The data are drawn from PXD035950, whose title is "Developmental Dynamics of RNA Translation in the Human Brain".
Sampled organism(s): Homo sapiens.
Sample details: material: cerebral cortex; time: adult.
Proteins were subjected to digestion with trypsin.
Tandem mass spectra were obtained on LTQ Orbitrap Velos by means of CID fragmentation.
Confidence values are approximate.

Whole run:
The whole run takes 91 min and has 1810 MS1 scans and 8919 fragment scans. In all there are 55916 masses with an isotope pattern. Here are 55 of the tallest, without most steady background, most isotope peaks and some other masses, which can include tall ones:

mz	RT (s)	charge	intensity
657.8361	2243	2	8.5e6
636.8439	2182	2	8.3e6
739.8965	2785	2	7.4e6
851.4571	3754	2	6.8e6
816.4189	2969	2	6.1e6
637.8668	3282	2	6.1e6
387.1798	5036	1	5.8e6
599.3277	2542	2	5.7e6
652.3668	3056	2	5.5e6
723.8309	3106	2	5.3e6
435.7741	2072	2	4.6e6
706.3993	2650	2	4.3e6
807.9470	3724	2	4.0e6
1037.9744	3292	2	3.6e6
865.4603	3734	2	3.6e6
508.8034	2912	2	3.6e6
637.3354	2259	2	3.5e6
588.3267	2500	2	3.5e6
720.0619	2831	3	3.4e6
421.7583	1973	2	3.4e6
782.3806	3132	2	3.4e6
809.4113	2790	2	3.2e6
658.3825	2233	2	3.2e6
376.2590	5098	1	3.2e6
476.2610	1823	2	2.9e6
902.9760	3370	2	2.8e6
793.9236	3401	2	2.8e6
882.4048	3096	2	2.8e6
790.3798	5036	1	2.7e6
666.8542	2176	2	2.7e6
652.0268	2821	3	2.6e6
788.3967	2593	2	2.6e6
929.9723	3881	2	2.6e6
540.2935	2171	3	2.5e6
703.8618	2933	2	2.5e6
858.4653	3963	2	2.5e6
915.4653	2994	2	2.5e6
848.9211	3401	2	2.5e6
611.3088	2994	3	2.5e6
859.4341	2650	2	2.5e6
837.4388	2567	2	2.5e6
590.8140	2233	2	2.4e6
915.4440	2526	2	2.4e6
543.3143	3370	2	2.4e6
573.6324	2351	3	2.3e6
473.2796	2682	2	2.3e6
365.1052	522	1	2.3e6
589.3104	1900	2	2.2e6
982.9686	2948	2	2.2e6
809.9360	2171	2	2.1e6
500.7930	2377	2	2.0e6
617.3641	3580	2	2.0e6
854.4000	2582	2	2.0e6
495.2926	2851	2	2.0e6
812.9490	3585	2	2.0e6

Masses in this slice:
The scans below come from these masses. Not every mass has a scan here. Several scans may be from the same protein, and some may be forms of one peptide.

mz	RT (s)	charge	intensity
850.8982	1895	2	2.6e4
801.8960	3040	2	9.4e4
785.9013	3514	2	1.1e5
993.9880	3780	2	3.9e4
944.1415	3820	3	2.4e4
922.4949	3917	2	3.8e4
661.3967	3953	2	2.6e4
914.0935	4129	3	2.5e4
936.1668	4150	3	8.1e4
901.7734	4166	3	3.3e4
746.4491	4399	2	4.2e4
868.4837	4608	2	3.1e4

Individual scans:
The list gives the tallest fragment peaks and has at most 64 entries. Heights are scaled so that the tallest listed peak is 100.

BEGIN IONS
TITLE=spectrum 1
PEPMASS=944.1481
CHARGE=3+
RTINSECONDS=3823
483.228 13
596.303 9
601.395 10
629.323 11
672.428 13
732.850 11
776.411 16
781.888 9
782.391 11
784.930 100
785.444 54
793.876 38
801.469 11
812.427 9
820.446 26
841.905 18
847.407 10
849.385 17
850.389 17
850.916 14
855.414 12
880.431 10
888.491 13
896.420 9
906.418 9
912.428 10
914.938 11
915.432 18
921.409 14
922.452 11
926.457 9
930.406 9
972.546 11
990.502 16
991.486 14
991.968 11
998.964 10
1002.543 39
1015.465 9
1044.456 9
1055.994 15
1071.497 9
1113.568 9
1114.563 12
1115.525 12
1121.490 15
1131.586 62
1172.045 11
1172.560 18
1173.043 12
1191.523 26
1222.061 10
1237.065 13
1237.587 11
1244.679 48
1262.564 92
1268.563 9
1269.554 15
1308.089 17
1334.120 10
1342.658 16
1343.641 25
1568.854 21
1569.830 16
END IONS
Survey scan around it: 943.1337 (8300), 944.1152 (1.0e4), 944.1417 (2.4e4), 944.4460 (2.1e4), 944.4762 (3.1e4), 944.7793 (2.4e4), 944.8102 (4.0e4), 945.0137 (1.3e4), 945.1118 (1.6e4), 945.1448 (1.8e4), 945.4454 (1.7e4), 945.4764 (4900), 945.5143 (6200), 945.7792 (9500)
Assigned peaks:
* 601.40 = y5
* 672.43 = y6
* 801.47 = y7
* 888.49 = y8
* 1002.54 = y9
* 1131.59 = y10
* 1244.68 = y11
* 1568.85 = y14
* 784.93 = y14(2+)
* 820.45 = y15(2+)
* 629.32 = b6
* 930.41 = b9
* 1044.46 = b11
* 1191.52 = b12
* 1262.56 = b13
* 793.88 = b16(2+)
* 914.94 = b18(2+)
* 1015.47 = b20(2+)
* 1115.53 = b22(2+)
* 1172.05 = b23(2+)
* 1342.66 = b26(2+)
* 1113.57 = y10-18
* 1114.56 = y10-17
* 776.41 = y14-17(2+)
* 841.91 = b17-17(2+)
* 906.42 = b18-17(2+)
* 1071.50 = b21-17(2+)
* 1334.12 = b26-17(2+)
* 915.43 = b18(2+) 13C
Assignment: KDATNVGDEGGFAPNILENSEALELVK
Probability: 90%
Source protein: Gamma-enolase (ENO2, P09104)

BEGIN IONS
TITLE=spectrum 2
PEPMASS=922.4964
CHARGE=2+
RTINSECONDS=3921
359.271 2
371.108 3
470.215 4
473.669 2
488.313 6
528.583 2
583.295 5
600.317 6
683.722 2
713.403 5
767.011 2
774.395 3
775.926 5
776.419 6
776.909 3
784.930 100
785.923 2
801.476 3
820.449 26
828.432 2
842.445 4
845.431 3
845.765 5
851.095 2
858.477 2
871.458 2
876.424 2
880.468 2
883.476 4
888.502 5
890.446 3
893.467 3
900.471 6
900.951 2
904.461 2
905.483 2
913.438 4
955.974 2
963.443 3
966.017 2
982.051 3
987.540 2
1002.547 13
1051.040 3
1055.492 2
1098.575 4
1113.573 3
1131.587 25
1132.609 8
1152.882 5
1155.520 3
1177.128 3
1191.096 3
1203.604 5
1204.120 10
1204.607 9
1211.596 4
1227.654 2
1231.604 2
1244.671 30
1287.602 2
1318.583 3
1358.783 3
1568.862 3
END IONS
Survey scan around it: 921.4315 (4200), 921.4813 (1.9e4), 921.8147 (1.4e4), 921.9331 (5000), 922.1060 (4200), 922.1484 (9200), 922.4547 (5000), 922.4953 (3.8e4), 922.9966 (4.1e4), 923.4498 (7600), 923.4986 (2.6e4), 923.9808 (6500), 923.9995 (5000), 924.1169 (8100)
Against scan 1, this peptide measures about 986.44 Da lighter. The peaks in common include that scan's y7, y8, y9, y10, y11, y14, y14(2+) and y15(2+).
Assigned peaks:
* 359.27 = y3
* 488.31 = y4
* 801.48 = y7
* 888.50 = y8
* 1002.55 = y9
* 1131.59 = y10
* 1244.67 = y11
* 1568.86 = y14
* 784.93 = y14(2+)
* 820.45 = y15(2+)
* 600.32 = b6
* 713.40 = b7
* 842.45 = b8
* 1113.57 = y10-18
* 1227.65 = y11-17
* 775.93 = y14-18(2+)
* 776.42 = y14-17(2+)
* 583.30 = b6-17
* 1155.52 = b11-17
Assignment: GFAPNILENSEALELVK
Probability: 99%
Source protein: Gamma-enolase (ENO2, P09104)

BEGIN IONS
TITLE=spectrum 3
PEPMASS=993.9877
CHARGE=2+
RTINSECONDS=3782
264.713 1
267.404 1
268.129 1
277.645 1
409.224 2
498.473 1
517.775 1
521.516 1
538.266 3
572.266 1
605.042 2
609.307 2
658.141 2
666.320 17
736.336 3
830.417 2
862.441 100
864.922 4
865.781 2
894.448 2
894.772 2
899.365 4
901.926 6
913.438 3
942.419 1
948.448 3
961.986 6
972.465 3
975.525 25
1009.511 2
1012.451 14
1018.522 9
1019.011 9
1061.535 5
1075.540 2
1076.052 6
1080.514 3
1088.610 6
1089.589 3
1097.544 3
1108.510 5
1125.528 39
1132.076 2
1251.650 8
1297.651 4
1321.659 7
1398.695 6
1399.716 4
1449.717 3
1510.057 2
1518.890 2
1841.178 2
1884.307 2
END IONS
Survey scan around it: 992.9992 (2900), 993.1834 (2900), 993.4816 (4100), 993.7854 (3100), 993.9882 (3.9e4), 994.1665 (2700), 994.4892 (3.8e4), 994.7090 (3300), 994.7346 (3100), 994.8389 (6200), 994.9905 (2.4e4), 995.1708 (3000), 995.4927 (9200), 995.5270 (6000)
Assigned peaks:
* 409.22 = y3
* 538.27 = y4
* 609.31 = y5
* 666.32 = y6
* 862.44 = y8
* 975.53 = y9
* 1088.61 = y10
* 1251.65 = y11
* 1398.70 = y12
* 901.93 = y15(2+)
* 736.34 = b6
* 899.37 = b7
* 1012.45 = b8
* 1125.53 = b9
* 1321.66 = b11
* 1449.72 = b13
* 948.45 = b8-64
* 1061.54 = b9-64
* 1108.51 = b9-17
* 1097.54 = a9
* 961.99 = precursor-64(2+)
Assignment: LAM(+15.99)QEFM(+31.99)ILPVGAESFR
Probability: 90%
Source protein: Gamma-enolase (ENO2, P09104)

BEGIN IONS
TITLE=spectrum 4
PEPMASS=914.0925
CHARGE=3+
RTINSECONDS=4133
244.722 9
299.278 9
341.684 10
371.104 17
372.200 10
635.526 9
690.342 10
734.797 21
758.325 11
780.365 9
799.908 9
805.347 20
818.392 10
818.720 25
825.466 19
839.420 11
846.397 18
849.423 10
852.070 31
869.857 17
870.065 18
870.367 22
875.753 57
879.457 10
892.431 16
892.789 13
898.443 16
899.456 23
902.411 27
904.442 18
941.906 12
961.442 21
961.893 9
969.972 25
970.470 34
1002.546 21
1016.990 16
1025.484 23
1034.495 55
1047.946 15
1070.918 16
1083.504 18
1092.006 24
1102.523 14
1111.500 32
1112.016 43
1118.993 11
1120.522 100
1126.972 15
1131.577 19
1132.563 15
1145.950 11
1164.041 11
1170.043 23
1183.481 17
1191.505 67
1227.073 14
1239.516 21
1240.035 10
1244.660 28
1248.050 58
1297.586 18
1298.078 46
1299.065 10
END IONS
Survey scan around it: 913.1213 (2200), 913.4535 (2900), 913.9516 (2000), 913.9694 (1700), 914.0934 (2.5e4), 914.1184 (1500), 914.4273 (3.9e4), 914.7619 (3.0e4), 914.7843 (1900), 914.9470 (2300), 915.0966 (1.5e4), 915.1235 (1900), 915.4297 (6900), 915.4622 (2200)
Assigned peaks: none made
Assignment: none found

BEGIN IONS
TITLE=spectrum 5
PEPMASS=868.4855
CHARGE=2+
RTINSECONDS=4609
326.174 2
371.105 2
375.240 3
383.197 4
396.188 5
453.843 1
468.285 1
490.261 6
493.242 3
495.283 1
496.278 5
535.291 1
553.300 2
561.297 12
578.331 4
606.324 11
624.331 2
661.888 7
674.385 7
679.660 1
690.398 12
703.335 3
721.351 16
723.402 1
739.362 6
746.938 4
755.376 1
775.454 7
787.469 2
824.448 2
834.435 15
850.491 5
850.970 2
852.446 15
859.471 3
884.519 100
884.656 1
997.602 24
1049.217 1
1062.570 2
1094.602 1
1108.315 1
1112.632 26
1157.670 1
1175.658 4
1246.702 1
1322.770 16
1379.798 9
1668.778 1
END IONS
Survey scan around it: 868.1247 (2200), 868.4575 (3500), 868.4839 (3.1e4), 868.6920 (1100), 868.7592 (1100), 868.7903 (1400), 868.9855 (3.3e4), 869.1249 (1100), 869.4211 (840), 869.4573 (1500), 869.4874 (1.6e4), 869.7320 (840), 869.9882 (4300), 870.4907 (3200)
Assigned peaks:
* 375.24 = y3
* 490.26 = y4
* 561.30 = y5
* 674.39 = y6
* 787.47 = y7
* 884.52 = y8
* 997.60 = y9
* 1112.63 = y10
* 1322.77 = y12
* 661.89 = y12(2+)
* 1379.80 = y13
* 690.40 = y13(2+)
* 746.94 = y14(2+)
* 775.45 = y15(2+)
* 624.33 = b7
* 739.36 = b8
* 852.45 = b9
* 1062.57 = b11
* 1175.66 = b12
* 1246.70 = b13
* 396.19 = b5-18
* 493.24 = b6-18
* 606.32 = b7-18
* 721.35 = b8-18
* 834.44 = b9-18
* 1157.67 = b12-18
* 824.45 = a9
* 859.47 = precursor-18(2+)
Assignment: EGGLGPLN(+0.98)IPLLADVTR
Probability: 99%
Source protein: Peroxiredoxin-2 (PRDX2, P32119)

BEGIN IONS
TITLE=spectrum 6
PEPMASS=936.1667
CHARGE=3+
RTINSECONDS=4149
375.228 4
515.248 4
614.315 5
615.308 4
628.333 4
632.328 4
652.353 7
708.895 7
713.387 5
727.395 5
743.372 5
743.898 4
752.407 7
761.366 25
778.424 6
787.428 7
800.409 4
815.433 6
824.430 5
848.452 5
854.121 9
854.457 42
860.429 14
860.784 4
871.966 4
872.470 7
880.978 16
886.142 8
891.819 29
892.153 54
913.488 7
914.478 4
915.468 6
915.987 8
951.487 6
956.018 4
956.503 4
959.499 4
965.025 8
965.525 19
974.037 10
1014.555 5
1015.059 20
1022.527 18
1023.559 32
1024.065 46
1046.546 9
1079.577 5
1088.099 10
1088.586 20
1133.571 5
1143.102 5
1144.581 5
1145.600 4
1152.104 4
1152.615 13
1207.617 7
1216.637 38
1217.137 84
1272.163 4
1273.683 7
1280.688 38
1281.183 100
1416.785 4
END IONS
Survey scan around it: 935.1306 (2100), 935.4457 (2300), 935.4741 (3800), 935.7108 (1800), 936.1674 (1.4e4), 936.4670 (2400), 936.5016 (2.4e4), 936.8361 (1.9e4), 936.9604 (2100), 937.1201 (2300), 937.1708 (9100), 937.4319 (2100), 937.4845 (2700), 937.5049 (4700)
Assigned peaks:
* 375.23 = y3
* 632.33 = y5
* 761.37 = y6
* 860.43 = y7
* 959.50 = y8
* 1046.55 = y9
* 1216.64 = y11
* 951.49 = b9
* 1022.53 = b10
* 652.35 = b13(2+)
* 1416.79 = b14
* 708.90 = b14(2+)
* 752.41 = b15(2+)
* 824.43 = b17(2+)
* 880.98 = b18(2+)
* 974.04 = b20(2+)
* 1023.56 = b21(2+)
* 1088.10 = b22(2+)
* 1152.10 = b23(2+)
* 1280.69 = b25(2+)
* 614.32 = y5-18
* 615.31 = y5-17
* 743.37 = y6-18
* 743.90 = b15-17(2+)
* 787.43 = b16-17(2+)
* 815.43 = b17-18(2+)
* 871.97 = b18-18(2+)
* 872.47 = b18-17(2+)
* 915.99 = b19-17(2+)
* 965.03 = b20-18(2+)
* 965.53 = b20-17(2+)
* 1014.56 = b21-18(2+)
* 1015.06 = b21-17(2+)
* 1079.58 = b22-17(2+)
* 1143.10 = b23-18(2+)
* 1207.62 = b24-18(2+)
* 1272.16 = b25-17(2+)
* 515.25 = internal EQEK
* 1024.07 = b21(2+) 13C
* 1281.18 = b25(2+) 13C
Assignment: AVDHINSTIAPALISSGLSVVEQEKLD
Probability: 99%
Source protein: Gamma-enolase (ENO2, P09104)

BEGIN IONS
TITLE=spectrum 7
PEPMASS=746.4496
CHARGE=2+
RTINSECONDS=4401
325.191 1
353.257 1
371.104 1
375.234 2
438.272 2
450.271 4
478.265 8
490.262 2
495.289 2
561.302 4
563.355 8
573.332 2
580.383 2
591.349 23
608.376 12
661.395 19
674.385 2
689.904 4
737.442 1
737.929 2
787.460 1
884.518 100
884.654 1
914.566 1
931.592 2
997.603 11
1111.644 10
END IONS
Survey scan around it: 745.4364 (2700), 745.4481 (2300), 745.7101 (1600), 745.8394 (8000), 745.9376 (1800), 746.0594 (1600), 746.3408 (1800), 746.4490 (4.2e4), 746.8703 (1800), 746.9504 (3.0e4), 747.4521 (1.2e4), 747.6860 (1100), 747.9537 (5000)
Relative to scan 5, the neutral mass is about 244.07 Da lighter. The peaks in common include that scan's y3, y4, y5, y6, y7, y8 and y9. Shifted by that mass: scan 5's b8 to 495.29 (b5 here), b9 to 608.38 (b6 here), b12 to 931.59 (b9 here).
Assigned peaks:
* 375.23 = y3
* 490.26 = y4
* 561.30 = y5
* 674.39 = y6
* 787.46 = y7
* 884.52 = y8
* 997.60 = y9
* 1111.64 = y10
* 661.40 = y12(2+)
* 689.90 = y13(2+)
* 495.29 = b5
* 608.38 = b6
* 931.59 = b9
* 478.27 = b5-17
* 591.35 = b6-17
* 914.57 = b9-17
* 580.38 = a6
* 737.44 = precursor-18(2+)
* 737.93 = precursor-17(2+)
* 438.27 = internal PLNI
Assignment: LGPLNIPLLADVTR
Probability: 99%
Source protein: Peroxiredoxin-2 (PRDX2, P32119)

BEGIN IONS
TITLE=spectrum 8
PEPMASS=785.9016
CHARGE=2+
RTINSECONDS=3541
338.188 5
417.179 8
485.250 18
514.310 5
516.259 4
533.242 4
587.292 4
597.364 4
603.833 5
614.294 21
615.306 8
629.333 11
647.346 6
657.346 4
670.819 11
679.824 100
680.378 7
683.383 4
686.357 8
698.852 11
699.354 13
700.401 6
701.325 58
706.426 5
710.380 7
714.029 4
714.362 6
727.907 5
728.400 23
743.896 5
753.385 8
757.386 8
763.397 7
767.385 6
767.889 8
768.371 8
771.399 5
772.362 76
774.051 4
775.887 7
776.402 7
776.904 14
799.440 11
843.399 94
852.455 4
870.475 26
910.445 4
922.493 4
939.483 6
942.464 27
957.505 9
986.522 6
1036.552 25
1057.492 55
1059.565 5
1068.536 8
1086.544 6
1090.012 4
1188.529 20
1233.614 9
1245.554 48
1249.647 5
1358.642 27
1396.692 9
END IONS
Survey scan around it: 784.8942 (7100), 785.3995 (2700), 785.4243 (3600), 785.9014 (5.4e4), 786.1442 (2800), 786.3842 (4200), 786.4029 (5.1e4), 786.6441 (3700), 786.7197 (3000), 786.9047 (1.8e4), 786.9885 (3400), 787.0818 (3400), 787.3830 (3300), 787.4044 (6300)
Assigned peaks:
* 338.19 = y2
* 485.25 = y3
* 614.29 = y4
* 701.33 = y5
* 772.36 = y6
* 843.40 = y7
* 942.46 = y8
* 1057.49 = y9
* 1188.53 = y10
* 1245.55 = y11
* 1358.64 = y12
* 679.82 = y12(2+)
* 514.31 = b5
* 629.33 = b6
* 728.40 = b7
* 799.44 = b8
* 870.48 = b9
* 957.51 = b10
* 1086.54 = b11
* 1233.61 = b12
* 1396.69 = b13
* 670.82 = y12-18(2+)
* 710.38 = b7-18
* 852.46 = b9-18
* 939.48 = b10-18
* 1068.54 = b11-18
* 700.40 = a7
* 776.90 = precursor-18(2+)
* 417.18 = internal IGMD
Assignment: IVIGMDVAASEFYR
Probability: 99%
Source protein: Gamma-enolase (ENO2, P09104)

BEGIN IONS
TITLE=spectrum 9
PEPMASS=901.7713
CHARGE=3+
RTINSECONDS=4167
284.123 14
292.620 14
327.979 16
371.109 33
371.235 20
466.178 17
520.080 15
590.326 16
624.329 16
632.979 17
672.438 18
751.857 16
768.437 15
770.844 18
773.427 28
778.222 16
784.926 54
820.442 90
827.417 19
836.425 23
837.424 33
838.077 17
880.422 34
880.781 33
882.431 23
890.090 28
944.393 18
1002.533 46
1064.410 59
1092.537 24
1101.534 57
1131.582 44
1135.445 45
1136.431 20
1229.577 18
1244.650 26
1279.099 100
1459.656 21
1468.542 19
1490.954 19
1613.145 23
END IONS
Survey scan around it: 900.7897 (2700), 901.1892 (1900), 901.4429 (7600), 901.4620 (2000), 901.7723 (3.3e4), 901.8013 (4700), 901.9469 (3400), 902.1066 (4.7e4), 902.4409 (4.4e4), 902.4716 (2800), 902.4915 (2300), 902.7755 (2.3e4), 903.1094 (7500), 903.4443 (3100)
Relative to scan 1, the neutral mass is about 127.13 Da lighter. Recurring here: that scan's y6, y9, y10, y14(2+) and y15(2+). Moved by the same mass: that scan's b12 to 1064.41 (b11 here), b13 to 1135.45 (b12 here).
Assigned peaks:
* 672.44 = y6
* 1002.53 = y9
* 1131.58 = y10
* 1244.65 = y11
* 784.93 = y14(2+)
* 820.44 = y15(2+)
* 1101.53 = y21(2+)
* 1064.41 = b11
* 1135.45 = b12
* 1459.66 = b15
* 1092.54 = y21-18(2+)
Assignment: DATN(+0.98)VGDEGGFAPNILENSEALELVK
Probability: 80%
Source protein: Gamma-enolase (ENO2, P09104), if the peptide is right

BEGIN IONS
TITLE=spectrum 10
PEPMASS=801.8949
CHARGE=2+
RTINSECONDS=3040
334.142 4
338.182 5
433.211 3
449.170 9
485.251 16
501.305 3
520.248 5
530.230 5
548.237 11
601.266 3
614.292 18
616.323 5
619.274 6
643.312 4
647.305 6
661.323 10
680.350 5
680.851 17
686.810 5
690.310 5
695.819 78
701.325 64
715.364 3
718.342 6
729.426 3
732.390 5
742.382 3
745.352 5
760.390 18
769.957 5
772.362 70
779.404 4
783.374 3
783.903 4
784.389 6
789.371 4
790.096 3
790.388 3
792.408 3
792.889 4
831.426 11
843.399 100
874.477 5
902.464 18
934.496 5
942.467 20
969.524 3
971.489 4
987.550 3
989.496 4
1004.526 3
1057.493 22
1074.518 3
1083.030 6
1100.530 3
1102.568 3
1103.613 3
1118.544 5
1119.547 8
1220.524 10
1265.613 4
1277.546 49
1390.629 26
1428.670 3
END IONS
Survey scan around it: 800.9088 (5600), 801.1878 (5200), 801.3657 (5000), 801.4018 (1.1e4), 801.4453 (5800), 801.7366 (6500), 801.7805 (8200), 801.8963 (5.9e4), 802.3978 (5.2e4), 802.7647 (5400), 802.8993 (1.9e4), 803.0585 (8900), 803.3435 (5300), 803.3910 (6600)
Against scan 8, this peptide measures about 31.99 Da heavier. Recurring here: that scan's y2, y3, y4, y5, y6, y7, y8 and y9. Shifted by that mass: scan 8's b6 to 661.32, b7 to 760.39, b8 to 831.43, b9 to 902.46, b10 to 989.50.
Assigned peaks:
* 338.18 = y2
* 485.25 = y3
* 614.29 = y4
* 701.33 = y5
* 772.36 = y6
* 843.40 = y7
* 942.47 = y8
* 1057.49 = y9
* 1220.52 = y10
* 1277.55 = y11
* 1390.63 = y12
* 695.82 = y12(2+)
* 745.35 = y13(2+)
* 661.32 = b6
* 760.39 = b7
* 831.43 = b8
* 902.46 = b9
* 989.50 = b10
* 1118.54 = b11
* 1265.61 = b12
* 1428.67 = b13
* 520.25 = y9-18(2+)
* 686.81 = y12-18(2+)
* 643.31 = b6-18
* 742.38 = b7-18
* 971.49 = b10-18
* 1100.53 = b11-18
* 732.39 = a7
* 792.89 = precursor-18(2+)
* 334.14 = internal IGM(+31.99)
* 433.21 = internal VIGM(+31.99)
* 449.17 = internal IGM(+31.99)D
Assignment: IVIGM(+31.99)DVAASEFYR
Probability: 90%
Source protein: Gamma-enolase (ENO2, P09104)

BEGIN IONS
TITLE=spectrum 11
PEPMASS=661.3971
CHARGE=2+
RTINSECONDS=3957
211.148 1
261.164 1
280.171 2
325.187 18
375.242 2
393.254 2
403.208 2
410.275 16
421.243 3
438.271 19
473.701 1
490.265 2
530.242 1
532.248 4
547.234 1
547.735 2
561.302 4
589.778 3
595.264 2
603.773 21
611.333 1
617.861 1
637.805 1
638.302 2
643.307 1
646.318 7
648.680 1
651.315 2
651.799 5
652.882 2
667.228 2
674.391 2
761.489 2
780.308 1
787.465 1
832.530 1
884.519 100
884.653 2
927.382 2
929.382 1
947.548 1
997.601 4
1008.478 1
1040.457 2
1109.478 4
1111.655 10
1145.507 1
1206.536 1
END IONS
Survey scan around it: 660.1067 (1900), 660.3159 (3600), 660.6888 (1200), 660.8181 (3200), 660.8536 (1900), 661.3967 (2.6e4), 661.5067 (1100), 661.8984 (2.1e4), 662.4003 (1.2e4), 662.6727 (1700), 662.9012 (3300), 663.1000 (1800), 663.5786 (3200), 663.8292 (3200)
Compared with scan 7, the neutral mass is about 170.11 Da lighter. Recurring here: that scan's y3, y4, y5, y6, y7, y8, y9 and y10. Shifted by that mass: that scan's b5 to 325.19 (b3 here), b6 to 438.27 (b4 here), b9 to 761.49 (b7 here).
Assigned peaks:
* 375.24 = y3
* 490.27 = y4
* 561.30 = y5
* 674.39 = y6
* 787.47 = y7
* 884.52 = y8
* 997.60 = y9
* 1111.66 = y10
* 211.15 = b2
* 325.19 = b3
* 438.27 = b4
* 761.49 = b7
* 832.53 = b8
* 947.55 = b9
* 421.24 = b4-17
* 410.28 = a4
* 652.88 = precursor-17(2+)
Assignment: PLNIPLLADVTR
Probability: 99%
Source protein: Peroxiredoxin-2 (PRDX2, P32119)

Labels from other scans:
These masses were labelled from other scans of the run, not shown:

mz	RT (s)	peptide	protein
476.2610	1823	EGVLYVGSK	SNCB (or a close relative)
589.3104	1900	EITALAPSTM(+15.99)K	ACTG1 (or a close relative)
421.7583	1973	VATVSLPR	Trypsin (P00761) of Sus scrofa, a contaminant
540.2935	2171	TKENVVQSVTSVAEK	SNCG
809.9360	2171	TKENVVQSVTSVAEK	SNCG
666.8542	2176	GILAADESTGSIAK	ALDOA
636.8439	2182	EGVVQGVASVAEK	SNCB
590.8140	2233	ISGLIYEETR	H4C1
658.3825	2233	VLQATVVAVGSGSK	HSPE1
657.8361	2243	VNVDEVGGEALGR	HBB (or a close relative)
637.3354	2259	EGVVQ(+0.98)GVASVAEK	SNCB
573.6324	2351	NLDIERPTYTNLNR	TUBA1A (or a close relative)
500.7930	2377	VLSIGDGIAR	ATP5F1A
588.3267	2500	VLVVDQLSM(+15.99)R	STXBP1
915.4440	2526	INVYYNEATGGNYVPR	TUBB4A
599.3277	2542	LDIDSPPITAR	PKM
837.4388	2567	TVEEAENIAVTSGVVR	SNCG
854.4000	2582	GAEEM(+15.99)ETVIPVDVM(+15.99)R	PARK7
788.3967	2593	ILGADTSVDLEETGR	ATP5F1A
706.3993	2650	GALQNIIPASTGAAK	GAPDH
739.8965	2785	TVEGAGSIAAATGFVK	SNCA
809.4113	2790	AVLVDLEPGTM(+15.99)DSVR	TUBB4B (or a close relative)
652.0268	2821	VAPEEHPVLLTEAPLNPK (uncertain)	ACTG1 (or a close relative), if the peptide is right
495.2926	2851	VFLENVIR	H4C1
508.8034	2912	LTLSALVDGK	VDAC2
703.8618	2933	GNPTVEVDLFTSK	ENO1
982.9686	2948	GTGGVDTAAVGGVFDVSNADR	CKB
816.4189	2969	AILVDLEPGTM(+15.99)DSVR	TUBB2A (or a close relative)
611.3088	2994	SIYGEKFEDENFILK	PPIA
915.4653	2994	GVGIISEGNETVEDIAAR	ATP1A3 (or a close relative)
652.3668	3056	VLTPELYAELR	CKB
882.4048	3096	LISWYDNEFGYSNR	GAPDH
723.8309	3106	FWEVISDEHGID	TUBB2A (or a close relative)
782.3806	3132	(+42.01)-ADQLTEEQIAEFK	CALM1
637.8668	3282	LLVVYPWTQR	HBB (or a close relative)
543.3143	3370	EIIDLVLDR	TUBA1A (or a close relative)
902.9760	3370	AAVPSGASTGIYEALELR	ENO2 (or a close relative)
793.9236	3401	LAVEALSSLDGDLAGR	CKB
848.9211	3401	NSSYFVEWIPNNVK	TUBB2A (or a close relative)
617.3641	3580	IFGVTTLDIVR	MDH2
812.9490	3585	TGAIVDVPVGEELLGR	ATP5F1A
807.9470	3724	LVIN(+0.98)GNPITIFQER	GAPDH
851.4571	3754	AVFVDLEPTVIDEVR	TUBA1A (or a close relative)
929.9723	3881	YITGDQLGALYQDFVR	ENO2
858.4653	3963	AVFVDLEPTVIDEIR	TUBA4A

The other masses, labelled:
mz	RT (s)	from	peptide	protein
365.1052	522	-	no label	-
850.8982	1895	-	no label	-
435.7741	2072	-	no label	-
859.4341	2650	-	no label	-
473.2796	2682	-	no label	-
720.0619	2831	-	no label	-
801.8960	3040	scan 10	IVIGM(+31.99)DVAASEFYR	ENO2
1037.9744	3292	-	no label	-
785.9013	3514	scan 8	IVIGMDVAASEFYR	ENO2
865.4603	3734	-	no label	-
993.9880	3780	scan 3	LAM(+15.99)QEFM(+31.99)ILPVGAESFR	ENO2
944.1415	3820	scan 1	KDATNVGDEGGFAPNILENSEALELVK	ENO2
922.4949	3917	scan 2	GFAPNILENSEALELVK	ENO2
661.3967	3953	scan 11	PLNIPLLADVTR	PRDX2
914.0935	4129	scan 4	no label	-
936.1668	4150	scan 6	AVDHINSTIAPALISSGLSVVEQEKLD	ENO2
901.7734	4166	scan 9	DATN(+0.98)VGDEGGFAPNILENSEALELVK (uncertain)	ENO2, if the peptide is right
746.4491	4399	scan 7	LGPLNIPLLADVTR	PRDX2
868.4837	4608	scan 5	EGGLGPLN(+0.98)IPLLADVTR	PRDX2
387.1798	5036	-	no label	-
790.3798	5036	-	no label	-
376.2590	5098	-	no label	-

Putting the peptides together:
- Scans 1, 2, 3, 6, 8 and 10: 5 peptides of Gamma-enolase (ENO2, P09104). These scans cover residues 65-91, 163-179, 202-228 and 240-253 of its 434 residues. Scan 9 may belong here too.
- Scans 5, 7 and 11: 3 peptides of Peroxiredoxin-2 (PRDX2, P32119). These scans cover residues 93-109 of its 198 residues.